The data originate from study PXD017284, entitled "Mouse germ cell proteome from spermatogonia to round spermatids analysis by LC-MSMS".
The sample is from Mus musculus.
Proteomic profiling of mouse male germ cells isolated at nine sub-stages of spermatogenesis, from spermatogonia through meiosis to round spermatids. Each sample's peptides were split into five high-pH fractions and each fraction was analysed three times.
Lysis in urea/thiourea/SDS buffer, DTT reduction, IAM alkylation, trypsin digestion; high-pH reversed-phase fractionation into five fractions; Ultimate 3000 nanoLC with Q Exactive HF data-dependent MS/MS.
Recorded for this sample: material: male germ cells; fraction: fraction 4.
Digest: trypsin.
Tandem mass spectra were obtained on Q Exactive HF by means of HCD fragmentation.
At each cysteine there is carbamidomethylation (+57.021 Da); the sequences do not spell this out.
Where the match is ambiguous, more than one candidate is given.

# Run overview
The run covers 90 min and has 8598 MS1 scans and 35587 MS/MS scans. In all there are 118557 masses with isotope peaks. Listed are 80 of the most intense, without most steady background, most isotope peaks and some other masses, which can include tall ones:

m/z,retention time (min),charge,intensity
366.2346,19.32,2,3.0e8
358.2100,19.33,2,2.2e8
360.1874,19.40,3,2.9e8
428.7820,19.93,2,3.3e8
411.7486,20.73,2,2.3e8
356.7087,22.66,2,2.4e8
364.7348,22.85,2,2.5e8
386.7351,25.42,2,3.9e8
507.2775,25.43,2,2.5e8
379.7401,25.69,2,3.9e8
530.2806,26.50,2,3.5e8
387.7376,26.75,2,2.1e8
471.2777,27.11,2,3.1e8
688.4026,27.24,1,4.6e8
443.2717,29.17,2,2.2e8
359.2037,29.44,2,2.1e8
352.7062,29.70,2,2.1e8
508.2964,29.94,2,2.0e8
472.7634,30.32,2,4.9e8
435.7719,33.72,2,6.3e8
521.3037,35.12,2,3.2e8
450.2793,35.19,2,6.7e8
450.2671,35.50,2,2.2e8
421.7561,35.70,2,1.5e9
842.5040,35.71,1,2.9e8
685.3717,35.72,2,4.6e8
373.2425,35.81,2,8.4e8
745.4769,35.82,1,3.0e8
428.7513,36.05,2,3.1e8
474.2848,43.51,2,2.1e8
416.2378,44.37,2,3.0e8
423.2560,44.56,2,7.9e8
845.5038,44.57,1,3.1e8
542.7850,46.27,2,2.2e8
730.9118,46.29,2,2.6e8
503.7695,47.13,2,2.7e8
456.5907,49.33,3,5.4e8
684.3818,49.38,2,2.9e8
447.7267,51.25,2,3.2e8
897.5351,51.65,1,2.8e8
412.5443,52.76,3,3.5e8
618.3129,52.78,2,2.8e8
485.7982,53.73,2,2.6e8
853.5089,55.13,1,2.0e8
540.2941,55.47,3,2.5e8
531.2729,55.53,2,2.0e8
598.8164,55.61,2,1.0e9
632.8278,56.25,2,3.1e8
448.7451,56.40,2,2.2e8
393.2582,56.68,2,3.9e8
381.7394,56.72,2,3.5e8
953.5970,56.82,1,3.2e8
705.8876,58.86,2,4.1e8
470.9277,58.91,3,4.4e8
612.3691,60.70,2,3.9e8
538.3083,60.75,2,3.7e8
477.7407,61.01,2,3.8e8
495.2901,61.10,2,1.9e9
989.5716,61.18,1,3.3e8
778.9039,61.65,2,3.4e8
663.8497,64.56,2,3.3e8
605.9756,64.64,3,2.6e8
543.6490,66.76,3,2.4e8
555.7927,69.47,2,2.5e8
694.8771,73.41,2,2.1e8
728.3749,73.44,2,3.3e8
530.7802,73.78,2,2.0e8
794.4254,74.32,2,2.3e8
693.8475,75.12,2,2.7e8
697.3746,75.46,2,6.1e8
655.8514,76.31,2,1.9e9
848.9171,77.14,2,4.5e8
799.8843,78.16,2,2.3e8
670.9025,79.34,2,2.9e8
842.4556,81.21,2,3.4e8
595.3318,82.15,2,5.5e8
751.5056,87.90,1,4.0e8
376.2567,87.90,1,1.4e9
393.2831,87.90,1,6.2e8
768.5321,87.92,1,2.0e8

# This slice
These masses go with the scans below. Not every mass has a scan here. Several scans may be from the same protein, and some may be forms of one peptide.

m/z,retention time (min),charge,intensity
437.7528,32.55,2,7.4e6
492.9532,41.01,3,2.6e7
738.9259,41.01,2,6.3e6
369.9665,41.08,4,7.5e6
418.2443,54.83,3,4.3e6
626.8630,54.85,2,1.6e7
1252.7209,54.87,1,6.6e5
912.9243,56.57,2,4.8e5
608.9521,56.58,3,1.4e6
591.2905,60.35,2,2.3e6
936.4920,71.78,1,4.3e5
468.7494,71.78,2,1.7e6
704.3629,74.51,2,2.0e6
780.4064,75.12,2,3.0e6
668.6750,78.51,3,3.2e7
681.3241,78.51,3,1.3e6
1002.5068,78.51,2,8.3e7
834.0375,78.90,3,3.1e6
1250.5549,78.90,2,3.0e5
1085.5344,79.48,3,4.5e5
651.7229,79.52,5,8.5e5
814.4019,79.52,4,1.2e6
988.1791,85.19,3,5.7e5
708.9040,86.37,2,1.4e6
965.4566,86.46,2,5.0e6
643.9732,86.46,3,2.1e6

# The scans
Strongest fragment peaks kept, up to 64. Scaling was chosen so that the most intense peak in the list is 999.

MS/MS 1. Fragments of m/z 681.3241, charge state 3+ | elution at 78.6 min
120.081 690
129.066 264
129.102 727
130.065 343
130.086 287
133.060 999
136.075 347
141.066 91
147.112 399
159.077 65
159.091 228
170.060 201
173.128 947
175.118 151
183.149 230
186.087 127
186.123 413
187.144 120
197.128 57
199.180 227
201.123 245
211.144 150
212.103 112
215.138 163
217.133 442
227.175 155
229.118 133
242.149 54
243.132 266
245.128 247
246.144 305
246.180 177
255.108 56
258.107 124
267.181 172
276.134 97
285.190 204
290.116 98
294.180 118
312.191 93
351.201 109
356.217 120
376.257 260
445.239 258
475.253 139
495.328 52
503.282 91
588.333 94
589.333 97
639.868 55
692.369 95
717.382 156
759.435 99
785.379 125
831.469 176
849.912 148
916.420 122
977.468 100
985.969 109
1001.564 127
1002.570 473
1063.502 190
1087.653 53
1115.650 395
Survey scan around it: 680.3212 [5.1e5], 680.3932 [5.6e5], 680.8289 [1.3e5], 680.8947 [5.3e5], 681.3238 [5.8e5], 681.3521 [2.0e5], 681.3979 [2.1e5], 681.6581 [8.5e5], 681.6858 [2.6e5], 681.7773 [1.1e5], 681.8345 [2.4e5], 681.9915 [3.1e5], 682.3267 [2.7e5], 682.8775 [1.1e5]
Likeliest peptide: AGGSASAMLQPLLDNQVGFK, carrying a calcium ion in place of two protons (+37.947 Da) at an undetermined site
Est. probability: 0.40
Source protein: Proteasome subunit beta type-1 (Psmb1, O09061), if the peptide is right
Annotation:
120.081  immonium F
129.066  b2
129.102  y1-H2O
130.086  y1-NH3
147.112  y1
186.087  b3
255.108  b4-H2O
294.180  y2
351.201  y3
692.369  y6
849.912  y15^2+
985.969  y19^2+

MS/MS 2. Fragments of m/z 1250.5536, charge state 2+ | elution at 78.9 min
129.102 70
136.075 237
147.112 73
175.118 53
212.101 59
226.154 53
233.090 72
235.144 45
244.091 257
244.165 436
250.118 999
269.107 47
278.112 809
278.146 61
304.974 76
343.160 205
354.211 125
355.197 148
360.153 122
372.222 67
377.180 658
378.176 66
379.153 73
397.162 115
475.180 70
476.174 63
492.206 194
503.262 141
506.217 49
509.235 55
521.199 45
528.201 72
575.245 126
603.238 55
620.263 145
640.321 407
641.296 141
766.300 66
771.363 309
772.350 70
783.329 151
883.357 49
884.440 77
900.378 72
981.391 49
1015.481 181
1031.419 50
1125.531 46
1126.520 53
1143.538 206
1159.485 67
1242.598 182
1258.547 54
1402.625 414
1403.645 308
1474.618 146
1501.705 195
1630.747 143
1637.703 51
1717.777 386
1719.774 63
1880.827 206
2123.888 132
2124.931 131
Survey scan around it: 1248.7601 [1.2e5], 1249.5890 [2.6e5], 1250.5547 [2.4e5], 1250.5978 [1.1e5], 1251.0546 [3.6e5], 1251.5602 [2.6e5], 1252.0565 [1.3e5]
Likeliest peptide: NYVDQYSEVCVQMLMHMQPK
Est. probability: 0.99
Source protein: a variant or close relative of Prosaposin (Psap, Q61207)
Annotation:
129.102  y1-H2O
136.075  immonium Y
147.112  y1
226.154  y2-H2O
244.091  DQ internal
244.165  y2
250.118  a2
269.107  MH internal
278.112  b2
343.160  VDQ internal
354.211  y3-H2O
355.197  y3-NH3
360.153  b3-NH3
372.222  y3
377.180  b3
397.162  HMQ internal
475.180  b4-NH3
476.174  SEVC internal
492.206  b4
503.262  y4
528.201  MHMQ internal
603.238  b5-NH3
620.263  b5
640.321  y5
766.300  b6-NH3
771.363  y6
783.329  b6
884.440  y7
981.391  b8-H2O
1015.481  y8
1126.520  y9-NH3
1143.538  y9
1242.598  y10
1402.625  y11
1501.705  y12
1630.747  y13
1717.777  y14
1880.827  y15

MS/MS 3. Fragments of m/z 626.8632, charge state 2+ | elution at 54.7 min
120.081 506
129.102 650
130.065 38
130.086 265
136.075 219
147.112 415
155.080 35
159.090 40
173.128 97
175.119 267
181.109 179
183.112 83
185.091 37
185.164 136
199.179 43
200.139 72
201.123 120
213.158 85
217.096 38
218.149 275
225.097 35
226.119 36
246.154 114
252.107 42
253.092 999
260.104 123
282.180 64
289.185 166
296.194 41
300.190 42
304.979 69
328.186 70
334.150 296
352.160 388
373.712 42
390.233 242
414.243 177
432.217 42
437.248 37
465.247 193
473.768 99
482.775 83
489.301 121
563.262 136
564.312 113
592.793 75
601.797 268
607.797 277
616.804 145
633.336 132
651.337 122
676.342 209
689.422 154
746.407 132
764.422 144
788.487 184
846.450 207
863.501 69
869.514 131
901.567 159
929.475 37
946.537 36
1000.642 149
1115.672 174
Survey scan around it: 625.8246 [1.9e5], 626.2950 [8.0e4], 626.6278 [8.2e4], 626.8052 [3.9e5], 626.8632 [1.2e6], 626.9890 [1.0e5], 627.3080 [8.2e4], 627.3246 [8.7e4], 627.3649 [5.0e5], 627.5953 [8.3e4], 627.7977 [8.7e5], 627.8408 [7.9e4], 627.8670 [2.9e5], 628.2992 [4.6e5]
Likeliest peptide: HDVIVSIVTAAK
Est. probability: 0.99
Source protein: Sister chromatid cohesion protein PDS5 homolog B (Pds5b, Q4VA53)
Annotation:
129.102  y1-H2O
130.086  y1-NH3
147.112  y1
185.164  VI-CO internal
200.139  y2-H2O
201.123  y2-NH3
213.158  VI internal
218.149  y2
225.097  a2
253.092  b2
282.180  IVS-H2O internal
289.185  y3
300.190  IVS internal
328.186  DVI internal
334.150  b3-H2O
352.160  b3
373.712  b7-H2O^2+
390.233  y4
437.248  a4
465.247  b4
473.768  b9-H2O^2+
482.775  b9^2+
489.301  y5
564.312  b5
633.336  b6-H2O
651.337  b6
689.422  y7
764.422  b7
788.487  y8
863.501  b8
901.567  y9
946.537  b9-H2O
1000.642  y10
1115.672  y11
Likely interfering peptide: FNM[Oxidation]GLLMGEAR, charge 2, m/z 627.80; its peaks: y1 175.119, y2 246.154, y4 432.217, y5 563.262, y6 676.342, y8 846.450

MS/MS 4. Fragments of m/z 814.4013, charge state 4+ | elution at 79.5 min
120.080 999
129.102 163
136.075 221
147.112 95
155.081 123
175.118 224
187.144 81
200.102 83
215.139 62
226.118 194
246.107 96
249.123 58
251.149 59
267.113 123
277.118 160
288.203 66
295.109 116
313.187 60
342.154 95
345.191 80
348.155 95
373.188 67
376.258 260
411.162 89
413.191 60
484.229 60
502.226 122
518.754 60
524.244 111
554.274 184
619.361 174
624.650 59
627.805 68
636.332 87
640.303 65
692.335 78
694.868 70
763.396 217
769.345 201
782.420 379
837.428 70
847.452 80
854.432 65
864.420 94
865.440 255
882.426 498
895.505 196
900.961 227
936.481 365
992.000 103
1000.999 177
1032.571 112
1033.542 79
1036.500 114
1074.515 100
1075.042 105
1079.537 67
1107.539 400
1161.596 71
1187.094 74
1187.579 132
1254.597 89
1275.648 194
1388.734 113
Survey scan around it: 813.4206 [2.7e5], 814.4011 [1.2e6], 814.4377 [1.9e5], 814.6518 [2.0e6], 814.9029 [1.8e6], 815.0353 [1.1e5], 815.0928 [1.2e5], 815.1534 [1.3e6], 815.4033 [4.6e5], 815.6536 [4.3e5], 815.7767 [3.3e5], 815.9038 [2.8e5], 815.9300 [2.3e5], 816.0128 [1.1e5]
Likeliest peptide: SGTIGSHELPGAFEAAGFHLNEHLYSMIIR
Est. probability: 0.99
Source protein: Calpain small subunit 1 (Capns1, O88456)
Annotation:
120.080  immonium F
136.075  immonium Y
155.081  PG internal
175.118  y1
187.144  TI-CO internal
200.102  AAG internal
215.139  TI internal
226.118  PGA internal
246.107  b3
249.123  FE-CO internal
251.149  HL internal
277.118  FE internal
288.203  y2
342.154  GFH internal
348.155  AFE internal
373.188  PGAF internal
411.162  GSHE internal
413.191  AGFH internal
502.226  PGAFE internal
518.754  b11^2+
554.274  b12^2+
619.361  y5
624.650  y16^3+
627.805  b13^2+
640.303  b7
692.335  b14^2+
694.868  y11^2+
763.396  y12^2+
769.345  b8
782.420  y6
854.432  a9
864.420  b9-H2O
865.440  y14^2+
882.426  b9
895.505  y7
900.961  y15^2+
936.481  y16^2+
992.000  y17-H2O^2+
1000.999  y17^2+
1032.571  y8
1036.500  b11
1079.537  a12
1107.539  b12
1161.596  y9
1187.094  y21^2+
1254.597  b13
1275.648  y10
1388.734  y11

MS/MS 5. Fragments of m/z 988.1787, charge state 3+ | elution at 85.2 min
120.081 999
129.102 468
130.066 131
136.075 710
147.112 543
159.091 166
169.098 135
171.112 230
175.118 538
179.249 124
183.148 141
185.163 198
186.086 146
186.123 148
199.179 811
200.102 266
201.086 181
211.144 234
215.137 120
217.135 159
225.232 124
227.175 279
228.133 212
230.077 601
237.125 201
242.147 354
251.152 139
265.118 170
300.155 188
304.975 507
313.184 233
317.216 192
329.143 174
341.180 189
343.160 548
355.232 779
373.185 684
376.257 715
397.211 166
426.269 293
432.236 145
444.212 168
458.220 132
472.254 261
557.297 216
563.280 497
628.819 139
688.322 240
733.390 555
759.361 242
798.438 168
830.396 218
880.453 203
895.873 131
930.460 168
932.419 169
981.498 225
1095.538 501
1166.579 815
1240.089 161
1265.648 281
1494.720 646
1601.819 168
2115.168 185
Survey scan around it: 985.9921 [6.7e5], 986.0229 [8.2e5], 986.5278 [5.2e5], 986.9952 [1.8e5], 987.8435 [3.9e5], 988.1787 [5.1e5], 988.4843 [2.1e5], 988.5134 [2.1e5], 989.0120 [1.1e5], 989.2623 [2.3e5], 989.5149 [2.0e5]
Likeliest peptide: LIQAPFQVTDAAVLNN[Deamidated]VANTFGLMDAVK selected as M+1
Est. probability: 0.45
Other possibilities: LIQAPFQVTDAAVLN[Deamidated]NVANTFGLMDAVK selected as M+1 - 0.45
Source protein: Glucocorticoid modulatory element-binding protein 1 (Gmeb1, Q9JL60)
Annotation (best match):
120.081  immonium F
129.102  y1-H2O
147.112  y1
199.179  a2
227.175  b2
242.147  AAV internal
313.184  IQA internal
317.216  y3
329.143  NN[Deamidated]V internal
343.160  LNN[Deamidated] internal
355.232  b3
373.185  PFQ internal
426.269  b4
432.236  y4
472.254  PFQV internal
563.280  y5
688.322  PFQVTD internal
733.390  y7
798.438  b7
880.453  y8
981.498  y9
1095.538  y10
1166.579  y11
1265.648  y12
1494.720  y14

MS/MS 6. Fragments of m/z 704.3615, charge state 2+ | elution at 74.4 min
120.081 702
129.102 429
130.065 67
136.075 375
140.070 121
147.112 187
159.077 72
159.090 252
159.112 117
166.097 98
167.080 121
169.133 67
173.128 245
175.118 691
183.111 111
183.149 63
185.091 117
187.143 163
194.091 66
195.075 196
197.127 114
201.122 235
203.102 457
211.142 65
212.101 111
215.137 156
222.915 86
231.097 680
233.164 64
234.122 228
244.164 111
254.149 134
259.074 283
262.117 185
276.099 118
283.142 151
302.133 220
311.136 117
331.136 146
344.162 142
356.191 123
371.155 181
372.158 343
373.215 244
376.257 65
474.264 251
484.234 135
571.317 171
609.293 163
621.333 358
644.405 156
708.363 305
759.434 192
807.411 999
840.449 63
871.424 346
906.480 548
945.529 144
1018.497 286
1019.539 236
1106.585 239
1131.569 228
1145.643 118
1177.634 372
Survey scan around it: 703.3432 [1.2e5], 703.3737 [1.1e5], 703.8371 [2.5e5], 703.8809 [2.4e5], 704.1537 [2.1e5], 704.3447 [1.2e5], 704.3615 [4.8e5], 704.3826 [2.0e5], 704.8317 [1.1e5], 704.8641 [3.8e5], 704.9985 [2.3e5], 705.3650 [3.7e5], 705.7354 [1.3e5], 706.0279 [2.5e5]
Likeliest peptide: TEASLVWFTPTR
Est. probability: 0.99
Source protein: DNA polymerase subunit gamma-2 (Polg2, Q9QZM2)
Annotation:
120.081  immonium F
159.077  AS internal
159.090  immonium W
173.128  SL-CO internal
175.118  y1
183.111  SL-H2O internal
201.122  SL internal
203.102  a2
231.097  b2
302.133  b3
356.191  y3-NH3
371.155  b4-H2O
373.215  y3
474.264  y4
484.234  b5-H2O
621.333  y5
807.411  y6
906.480  y7
1106.585  y9
1177.634  y10
Likely interfering peptide: QM[Oxidation]LFYVTAFDR, charge 2, m/z 703.84; its peaks: b2 276.099, y5 609.293, y6 708.363, y7 871.424, y8 1018.497

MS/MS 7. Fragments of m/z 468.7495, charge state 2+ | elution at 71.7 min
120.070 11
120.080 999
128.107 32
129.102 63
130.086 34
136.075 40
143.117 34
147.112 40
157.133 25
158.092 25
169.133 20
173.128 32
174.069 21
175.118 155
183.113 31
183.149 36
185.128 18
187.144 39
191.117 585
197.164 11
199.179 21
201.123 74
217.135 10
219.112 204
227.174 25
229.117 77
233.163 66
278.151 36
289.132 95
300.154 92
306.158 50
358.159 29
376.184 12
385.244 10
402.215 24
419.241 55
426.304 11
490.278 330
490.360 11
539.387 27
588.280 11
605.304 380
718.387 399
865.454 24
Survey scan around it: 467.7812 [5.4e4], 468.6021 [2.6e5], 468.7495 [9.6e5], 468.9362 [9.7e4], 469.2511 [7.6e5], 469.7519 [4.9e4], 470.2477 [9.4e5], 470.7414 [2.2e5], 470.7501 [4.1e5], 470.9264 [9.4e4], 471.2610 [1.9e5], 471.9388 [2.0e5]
Likeliest peptide: AFLN[Deamidated]AIMR
Est. probability: 0.99
Source protein: Chromodomain-helicase-DNA-binding protein 4 (Chd4, Q6PDQ2) (or a close relative)
Annotation:
120.080  immonium F
157.133  AI-CO internal
158.092  y1-NH3
175.118  y1
185.128  AI internal
191.117  a2
201.123  LN[Deamidated]-CO internal
219.112  b2
229.117  LN[Deamidated] internal
289.132  y2-NH3
300.154  LN[Deamidated]A internal
306.158  y2
376.184  FLN[Deamidated] internal
402.215  y3-NH3
419.241  y3
490.278  y4
588.280  y5-NH3
605.304  y5
718.387  y6
865.454  y7

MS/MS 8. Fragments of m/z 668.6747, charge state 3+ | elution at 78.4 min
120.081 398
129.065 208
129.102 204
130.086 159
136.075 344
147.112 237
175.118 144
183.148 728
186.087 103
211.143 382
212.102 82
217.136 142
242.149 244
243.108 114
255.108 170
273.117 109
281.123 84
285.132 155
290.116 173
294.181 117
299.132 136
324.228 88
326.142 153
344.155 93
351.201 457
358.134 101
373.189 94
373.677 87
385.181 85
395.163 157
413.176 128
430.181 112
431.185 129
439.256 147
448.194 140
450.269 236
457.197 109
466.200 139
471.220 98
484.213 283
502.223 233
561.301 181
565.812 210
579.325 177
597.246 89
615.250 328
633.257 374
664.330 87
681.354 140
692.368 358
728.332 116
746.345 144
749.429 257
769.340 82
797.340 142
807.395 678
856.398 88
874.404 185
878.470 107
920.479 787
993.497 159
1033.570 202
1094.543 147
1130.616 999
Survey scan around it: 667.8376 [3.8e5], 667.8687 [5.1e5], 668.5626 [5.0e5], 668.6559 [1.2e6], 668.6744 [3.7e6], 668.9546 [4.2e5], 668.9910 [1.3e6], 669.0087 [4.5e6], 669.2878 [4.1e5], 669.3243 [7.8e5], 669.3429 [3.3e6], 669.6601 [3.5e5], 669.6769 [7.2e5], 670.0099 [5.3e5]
Likeliest peptide: AGGSASAMLQPLLDNQVGFK
Est. probability: 0.99
Source protein: Proteasome subunit beta type-1 (Psmb1, O09061)
Annotation:
120.081  immonium F
129.065  b2
129.102  y1-H2O
130.086  y1-NH3
147.112  y1
183.148  PL-CO internal
186.087  b3
211.143  PL internal
242.149  LQ internal
243.108  NQ internal
255.108  b4-H2O
273.117  b4
290.116  SAM internal
294.181  y2
324.228  PLL internal
326.142  b5-H2O
344.155  b5
351.201  y3
358.134  DNQ internal
373.189  MLQ internal
413.176  b6-H2O
431.185  b6
439.256  PLLD internal
450.269  y4
471.220  LDNQ internal
484.213  b7-H2O
502.223  b7
561.301  y5-NH3
565.812  y10^2+
615.250  b8-H2O
633.257  b8
681.354  PLLDNQ internal
692.368  y6
728.332  b9-H2O
746.345  b9
807.395  y7
856.398  b10-H2O
874.404  b10
920.479  y8
1033.570  y9
1130.616  y10

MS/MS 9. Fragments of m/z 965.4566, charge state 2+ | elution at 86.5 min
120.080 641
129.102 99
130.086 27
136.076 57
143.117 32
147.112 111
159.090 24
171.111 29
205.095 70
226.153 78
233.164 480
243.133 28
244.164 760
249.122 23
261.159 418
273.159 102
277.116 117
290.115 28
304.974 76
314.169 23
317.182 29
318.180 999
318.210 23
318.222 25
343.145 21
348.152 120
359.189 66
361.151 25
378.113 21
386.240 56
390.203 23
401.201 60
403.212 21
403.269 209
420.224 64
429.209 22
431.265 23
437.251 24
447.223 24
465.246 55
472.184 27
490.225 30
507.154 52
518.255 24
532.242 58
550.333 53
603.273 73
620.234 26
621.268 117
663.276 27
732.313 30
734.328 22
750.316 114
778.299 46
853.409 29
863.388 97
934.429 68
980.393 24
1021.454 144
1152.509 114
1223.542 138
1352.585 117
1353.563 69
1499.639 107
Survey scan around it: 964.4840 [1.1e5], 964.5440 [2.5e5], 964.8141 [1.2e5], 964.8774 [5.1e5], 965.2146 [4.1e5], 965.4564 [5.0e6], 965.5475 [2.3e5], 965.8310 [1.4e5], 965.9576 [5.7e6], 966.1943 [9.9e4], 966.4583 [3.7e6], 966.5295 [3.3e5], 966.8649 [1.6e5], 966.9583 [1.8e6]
Likeliest peptide: LFGLFEAMSAIEMMDPK
Est. probability: 0.99
Source protein: N-alpha-acetyltransferase 35, NatC auxiliary subunit (Naa35, Q6PHQ8)
Annotation:
120.080  immonium F
129.102  y1-H2O
130.086  y1-NH3
143.117  GL-CO internal
147.112  y1
171.111  GL internal
205.095  FG internal
226.153  y2-H2O
233.164  a2
243.133  IE internal
244.164  y2
249.122  FE-CO internal
261.159  b2
277.116  FE internal
290.115  AMS internal
314.169  AIE internal
318.180  b3
348.152  FEA internal
359.189  y3
361.151  AMSA internal
378.113  MMD internal
390.203  LFE internal
401.201  SAIE internal
403.269  a4
431.265  b4
447.223  GLFE internal
465.246  FGLF internal
490.225  y4
507.154  EMMD internal
603.273  y5-H2O
621.268  y5
732.313  y6-H2O
750.316  y6
863.388  y7
934.429  y8
1021.454  y9
1152.509  y10
1223.542  y11
1352.585  y12
1499.639  y13

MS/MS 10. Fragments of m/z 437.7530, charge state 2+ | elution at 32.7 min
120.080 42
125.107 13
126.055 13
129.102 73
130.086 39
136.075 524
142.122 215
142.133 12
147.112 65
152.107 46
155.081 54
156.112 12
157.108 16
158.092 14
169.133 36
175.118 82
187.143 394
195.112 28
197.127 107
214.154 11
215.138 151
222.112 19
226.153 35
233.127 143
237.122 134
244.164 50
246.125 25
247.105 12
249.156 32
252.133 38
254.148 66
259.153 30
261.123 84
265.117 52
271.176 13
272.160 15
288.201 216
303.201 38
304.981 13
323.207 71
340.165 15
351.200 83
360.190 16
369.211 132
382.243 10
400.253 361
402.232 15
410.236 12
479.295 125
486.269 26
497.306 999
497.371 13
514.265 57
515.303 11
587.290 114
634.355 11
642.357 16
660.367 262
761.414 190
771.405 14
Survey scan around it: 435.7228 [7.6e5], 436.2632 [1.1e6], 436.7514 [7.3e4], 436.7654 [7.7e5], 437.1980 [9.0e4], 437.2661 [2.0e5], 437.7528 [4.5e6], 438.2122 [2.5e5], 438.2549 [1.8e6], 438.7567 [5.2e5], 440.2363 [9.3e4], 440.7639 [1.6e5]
Likeliest peptide: ITYPPGVK
Est. probability: 0.99
Source protein: Sister chromatid cohesion protein PDS5 homolog B (Pds5b, Q4VA53)
Annotation:
129.102  y1-H2O
130.086  y1-NH3
136.075  immonium Y
147.112  y1
155.081  PG internal
187.143  a2
195.112  PP internal
197.127  b2-H2O
215.138  b2
233.127  YP-CO internal
237.122  TY-CO internal
247.105  TY-H2O internal
249.156  y5^2+
252.133  PPG internal
254.148  PGV internal
261.123  YP internal
265.117  TY internal
303.201  y3
351.200  PPGV internal
360.190  b3-H2O
382.243  y4-H2O
400.253  y4
497.306  y5
660.367  y6
761.414  y7

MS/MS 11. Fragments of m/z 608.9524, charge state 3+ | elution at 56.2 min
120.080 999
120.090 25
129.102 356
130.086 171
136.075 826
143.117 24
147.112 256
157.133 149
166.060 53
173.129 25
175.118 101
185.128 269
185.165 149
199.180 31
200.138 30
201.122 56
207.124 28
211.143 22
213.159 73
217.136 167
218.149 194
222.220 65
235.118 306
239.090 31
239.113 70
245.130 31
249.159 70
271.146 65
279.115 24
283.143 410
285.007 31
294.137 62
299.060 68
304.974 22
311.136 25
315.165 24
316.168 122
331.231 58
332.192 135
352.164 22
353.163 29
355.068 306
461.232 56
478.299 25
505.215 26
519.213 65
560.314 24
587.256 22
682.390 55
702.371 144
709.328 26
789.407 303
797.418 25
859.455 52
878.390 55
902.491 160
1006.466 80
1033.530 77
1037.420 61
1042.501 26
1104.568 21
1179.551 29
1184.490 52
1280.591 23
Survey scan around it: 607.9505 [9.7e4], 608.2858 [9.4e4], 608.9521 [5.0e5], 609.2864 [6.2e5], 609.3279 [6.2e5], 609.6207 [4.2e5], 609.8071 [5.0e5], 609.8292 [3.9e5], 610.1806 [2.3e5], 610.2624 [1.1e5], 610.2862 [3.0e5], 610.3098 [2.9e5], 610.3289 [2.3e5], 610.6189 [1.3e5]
Likeliest peptide: FYPHTHNMDGFFIAK
Est. probability: 0.99
Source protein: 28S rRNA (cytosine-C(5))-methyltransferase (Nop2, Q922K7)
Annotation:
120.080  immonium F
129.102  y1-H2O
130.086  y1-NH3
136.075  immonium Y
147.112  y1
200.138  y2-H2O
201.122  y2-NH3
207.124  PH-CO internal
218.149  y2
235.118  PH internal
239.113  HT internal
283.143  a2
311.136  b2
331.231  y3
352.164  GFF internal
478.299  y4
682.390  y6
709.328  y12^2+
797.418  y7
1042.501  y9
1179.551  y10
1280.591  y11
Likely interfering peptide: LAMLSGALENAK, charge 2, m/z 609.33; its peaks: b2 185.128, b3 316.168, y3 332.192, y4 461.232, y7 702.371, y8 789.407, y9 902.491, y10 1033.530, y11 1104.568

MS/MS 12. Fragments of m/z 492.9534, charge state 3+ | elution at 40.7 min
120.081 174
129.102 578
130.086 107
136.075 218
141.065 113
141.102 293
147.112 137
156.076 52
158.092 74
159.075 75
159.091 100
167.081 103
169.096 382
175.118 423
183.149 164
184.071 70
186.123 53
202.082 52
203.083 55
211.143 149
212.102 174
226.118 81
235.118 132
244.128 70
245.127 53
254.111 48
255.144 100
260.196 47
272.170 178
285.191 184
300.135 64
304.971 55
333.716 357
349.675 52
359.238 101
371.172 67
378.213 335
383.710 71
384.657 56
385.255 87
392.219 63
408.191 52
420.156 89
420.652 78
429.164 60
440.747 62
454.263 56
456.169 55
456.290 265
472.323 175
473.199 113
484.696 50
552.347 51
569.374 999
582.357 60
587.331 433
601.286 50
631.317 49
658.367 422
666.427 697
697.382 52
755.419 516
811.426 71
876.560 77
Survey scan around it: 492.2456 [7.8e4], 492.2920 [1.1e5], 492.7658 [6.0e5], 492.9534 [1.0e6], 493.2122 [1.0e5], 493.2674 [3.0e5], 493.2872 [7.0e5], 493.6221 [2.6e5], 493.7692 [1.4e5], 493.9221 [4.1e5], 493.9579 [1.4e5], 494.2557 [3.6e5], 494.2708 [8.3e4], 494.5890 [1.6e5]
Likeliest peptide: NDKDKPLPPLLAR
Est. probability: 0.99
Source protein: Chromodomain-helicase-DNA-binding protein 4 (Chd4, Q6PDQ2)
Annotation:
158.092  y1-NH3
175.118  y1
202.082  a2
285.191  y5^2+
333.716  y6^2+
349.675  b6^2+
359.238  y3
454.263  DKPL internal
456.169  b4-NH3
472.323  y4
473.199  b4
552.347  y5-NH3
569.374  y5
601.286  b5
666.427  y6
811.426  b7
876.560  y8

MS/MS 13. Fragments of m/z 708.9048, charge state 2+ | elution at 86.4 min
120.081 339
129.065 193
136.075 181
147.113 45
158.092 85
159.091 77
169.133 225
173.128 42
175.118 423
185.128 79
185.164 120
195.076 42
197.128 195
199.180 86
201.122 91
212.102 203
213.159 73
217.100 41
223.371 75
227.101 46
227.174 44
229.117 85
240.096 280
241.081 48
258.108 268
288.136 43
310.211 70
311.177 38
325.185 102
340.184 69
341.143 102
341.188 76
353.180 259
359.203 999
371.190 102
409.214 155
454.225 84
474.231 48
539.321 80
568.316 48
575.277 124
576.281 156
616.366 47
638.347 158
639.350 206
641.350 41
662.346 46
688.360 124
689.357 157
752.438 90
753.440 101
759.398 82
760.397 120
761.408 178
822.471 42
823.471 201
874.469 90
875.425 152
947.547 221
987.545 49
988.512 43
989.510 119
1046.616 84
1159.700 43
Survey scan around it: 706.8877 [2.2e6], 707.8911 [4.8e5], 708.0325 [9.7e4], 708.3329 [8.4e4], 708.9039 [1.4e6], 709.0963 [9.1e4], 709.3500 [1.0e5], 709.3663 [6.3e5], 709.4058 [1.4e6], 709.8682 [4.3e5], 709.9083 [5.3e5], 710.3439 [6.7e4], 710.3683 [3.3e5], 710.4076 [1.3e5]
Likeliest peptide: EQLVAFLENLLK
Est. probability: 0.99
Source protein: DNA polymerase subunit gamma-2 (Polg2, Q9QZM2)
Annotation:
120.081  immonium F
147.113  y1
240.096  b2-H2O
241.081  b2-NH3
258.108  b2
353.180  b3-H2O
371.190  b3
616.366  y5
688.360  b6
947.547  y8
1046.616  y9
1159.700  y10

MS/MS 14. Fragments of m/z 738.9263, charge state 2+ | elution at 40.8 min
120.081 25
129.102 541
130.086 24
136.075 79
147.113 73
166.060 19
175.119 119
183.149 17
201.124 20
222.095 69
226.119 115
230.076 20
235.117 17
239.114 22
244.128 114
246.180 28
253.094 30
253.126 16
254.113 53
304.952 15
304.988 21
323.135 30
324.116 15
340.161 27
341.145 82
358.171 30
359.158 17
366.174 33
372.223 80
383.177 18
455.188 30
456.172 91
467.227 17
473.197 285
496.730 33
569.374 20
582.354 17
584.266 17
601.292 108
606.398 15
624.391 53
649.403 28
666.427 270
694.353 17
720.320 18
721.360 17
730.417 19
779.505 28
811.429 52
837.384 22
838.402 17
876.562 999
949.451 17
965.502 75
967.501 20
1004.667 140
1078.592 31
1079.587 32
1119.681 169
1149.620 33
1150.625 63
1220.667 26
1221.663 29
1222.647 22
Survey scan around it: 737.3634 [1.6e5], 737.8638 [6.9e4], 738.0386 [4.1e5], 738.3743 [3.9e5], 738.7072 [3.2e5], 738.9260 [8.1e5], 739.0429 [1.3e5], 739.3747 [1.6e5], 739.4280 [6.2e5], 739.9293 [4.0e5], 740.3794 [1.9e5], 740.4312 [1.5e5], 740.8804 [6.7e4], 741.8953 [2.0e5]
The same neutral mass as scan 12, in a different charge state and at about the same time. Shared peaks include that scan's b4, b5, b7, y1, y5, y6 and y8.
Likeliest peptide: NDKDKPLPPLLAR
Est. probability: 0.99
Source protein: Chromodomain-helicase-DNA-binding protein 4 (Chd4, Q6PDQ2)
Annotation:
175.119  y1
230.076  b2
244.128  DK internal
340.161  b3-H2O
341.145  b3-NH3
358.171  b3
372.223  KDK internal
455.188  b4-H2O
456.172  b4-NH3
473.197  b4
569.374  y5
584.266  b5-NH3
601.292  b5
624.391  y11^2+
649.403  y6-NH3
666.427  y6
730.417  precursor-NH3^2+
779.505  y7
811.429  b7
876.562  y8
1004.667  y9
1119.681  y10

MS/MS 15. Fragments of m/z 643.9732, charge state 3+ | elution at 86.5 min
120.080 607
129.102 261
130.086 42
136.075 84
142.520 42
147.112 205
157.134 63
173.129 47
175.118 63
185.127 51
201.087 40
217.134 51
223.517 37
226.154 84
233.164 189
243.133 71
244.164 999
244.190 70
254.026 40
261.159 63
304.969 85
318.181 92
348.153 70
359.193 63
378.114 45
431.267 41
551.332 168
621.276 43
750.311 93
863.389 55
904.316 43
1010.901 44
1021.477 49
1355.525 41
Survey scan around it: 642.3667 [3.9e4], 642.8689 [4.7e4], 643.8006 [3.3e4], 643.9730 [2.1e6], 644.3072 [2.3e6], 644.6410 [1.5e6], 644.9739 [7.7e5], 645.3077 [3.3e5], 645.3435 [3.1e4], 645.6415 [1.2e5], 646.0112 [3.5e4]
Same neutral mass as scan 9, in a different charge state and at about the same time. Recurring here: that scan's b4, y1, y2, y3, y5, y6, y7 and y9.
Likeliest peptide: LFGLFEAMSAIEMMDPK
Est. probability: 0.99
Source protein: N-alpha-acetyltransferase 35, NatC auxiliary subunit (Naa35, Q6PHQ8)
Annotation:
120.080  immonium F
129.102  y1-H2O
130.086  y1-NH3
147.112  y1
157.134  AI-CO internal
185.127  AI internal
201.087  EA internal
226.154  y2-H2O
233.164  a2
243.133  IE internal
244.164  y2
261.159  b2
318.181  b3
348.153  FEA internal
359.193  y3
378.114  MMD internal
431.267  b4
621.276  y5
750.311  y6
863.389  y7
1021.477  y9

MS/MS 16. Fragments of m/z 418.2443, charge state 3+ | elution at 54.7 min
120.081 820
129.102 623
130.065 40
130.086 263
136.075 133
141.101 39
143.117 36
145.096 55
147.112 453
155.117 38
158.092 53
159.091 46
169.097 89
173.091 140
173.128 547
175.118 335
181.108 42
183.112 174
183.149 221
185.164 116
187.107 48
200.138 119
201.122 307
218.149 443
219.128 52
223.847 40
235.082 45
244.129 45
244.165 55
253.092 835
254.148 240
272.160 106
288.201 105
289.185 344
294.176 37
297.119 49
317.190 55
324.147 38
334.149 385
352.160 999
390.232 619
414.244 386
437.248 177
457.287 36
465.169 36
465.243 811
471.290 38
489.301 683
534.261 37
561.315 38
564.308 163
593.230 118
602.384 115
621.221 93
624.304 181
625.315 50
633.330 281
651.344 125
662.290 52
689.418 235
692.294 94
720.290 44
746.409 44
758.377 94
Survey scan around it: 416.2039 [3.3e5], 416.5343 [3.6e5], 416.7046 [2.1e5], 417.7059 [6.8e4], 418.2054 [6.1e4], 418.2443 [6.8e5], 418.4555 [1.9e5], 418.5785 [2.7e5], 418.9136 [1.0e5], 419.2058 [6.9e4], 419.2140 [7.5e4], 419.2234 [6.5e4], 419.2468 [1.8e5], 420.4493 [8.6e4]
The same neutral mass as scan 3, at another charge and at about the same time. The peaks in common include that scan's b5, b6, y1, y2, y3, y4, y5 and y7.
Likeliest peptide: HDVIVSIVTAAK
Est. probability: 0.99
Source protein: Sister chromatid cohesion protein PDS5 homolog B (Pds5b, Q4VA53)
Annotation:
129.102  y1-H2O
130.086  y1-NH3
145.096  y3^2+
147.112  y1
173.091  TA internal
187.107  y4-NH3^2+
200.138  y2-H2O
201.122  y2-NH3
218.149  y2
235.082  b2-H2O
244.129  TAA internal
253.092  b2
272.160  y3-NH3
289.185  y3
334.149  b3-H2O
352.160  b3
390.232  y4
437.248  a4
465.243  b4
471.290  y5-H2O
489.301  y5
564.308  b5
602.384  y6
633.330  b6-H2O
651.344  b6
689.418  y7
746.409  b7-H2O

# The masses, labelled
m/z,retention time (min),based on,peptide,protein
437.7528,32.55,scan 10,ITYPPGVK,Pds5b
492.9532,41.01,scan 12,NDKDKPLPPLLAR,Chd4
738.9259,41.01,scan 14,NDKDKPLPPLLAR,Chd4
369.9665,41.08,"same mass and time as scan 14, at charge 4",NDKDKPLPPLLAR,Chd4
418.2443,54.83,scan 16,HDVIVSIVTAAK,Pds5b
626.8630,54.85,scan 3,HDVIVSIVTAAK,Pds5b
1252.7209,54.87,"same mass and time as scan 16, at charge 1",HDVIVSIVTAAK,Pds5b
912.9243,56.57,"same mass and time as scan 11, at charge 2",FYPHTHNMDGFFIAK,Nop2
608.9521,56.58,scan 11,FYPHTHNMDGFFIAK,Nop2
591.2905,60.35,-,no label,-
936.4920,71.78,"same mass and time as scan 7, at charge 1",AFLN[Deamidated]AIMR,Chd4 (or a close relative)
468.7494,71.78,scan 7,AFLN[Deamidated]AIMR,Chd4 (or a close relative)
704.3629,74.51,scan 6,TEASLVWFTPTR,Polg2
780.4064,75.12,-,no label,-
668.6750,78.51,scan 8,AGGSASAMLQPLLDNQVGFK,Psmb1
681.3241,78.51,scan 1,"AGGSASAMLQPLLDNQVGFK and a calcium ion in place of two protons (+37.947 Da), position not fixed by the fragments (only a guess)","Psmb1, if the peptide is right"
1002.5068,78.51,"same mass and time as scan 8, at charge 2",AGGSASAMLQPLLDNQVGFK,Psmb1
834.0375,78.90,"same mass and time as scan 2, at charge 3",NYVDQYSEVCVQMLMHMQPK,a variant or close relative of Psap
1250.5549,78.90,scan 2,NYVDQYSEVCVQMLMHMQPK,a variant or close relative of Psap
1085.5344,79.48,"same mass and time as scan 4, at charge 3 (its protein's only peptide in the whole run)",SGTIGSHELPGAFEAAGFHLNEHLYSMIIR,Capns1 (rests on one peptide)
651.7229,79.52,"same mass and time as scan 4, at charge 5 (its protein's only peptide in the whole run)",SGTIGSHELPGAFEAAGFHLNEHLYSMIIR,Capns1 (rests on one peptide)
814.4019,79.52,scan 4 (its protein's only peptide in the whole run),SGTIGSHELPGAFEAAGFHLNEHLYSMIIR,Capns1 (rests on one peptide)
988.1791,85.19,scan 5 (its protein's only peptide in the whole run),LIQAPFQVTDAAVLNN[Deamidated]VANTFGLMDAVK selected as M+1 (uncertain),Gmeb1 (rests on one peptide)
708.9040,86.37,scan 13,EQLVAFLENLLK,Polg2
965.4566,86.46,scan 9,LFGLFEAMSAIEMMDPK,Naa35
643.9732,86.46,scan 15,LFGLFEAMSAIEMMDPK,Naa35

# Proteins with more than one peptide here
- Scans 3, 10 and 16: 2 peptides of Sister chromatid cohesion protein PDS5 homolog B (Pds5b, Q4VA53). These scans cover residues 13-20 and 368-379 of its 1446 residues.
- Scans 6 and 13: 2 peptides of DNA polymerase subunit gamma-2 (Polg2, Q9QZM2). These scans cover residues 139-150 and 209-220 of its 459 residues.
- Scans 7, 12 and 14: 2 peptides of Chromodomain-helicase-DNA-binding protein 4 (Chd4, Q6PDQ2). These scans cover residues 1387-1399 and 1416-1423 of its 1915 residues. 1 of the peptides could also come from a close relative.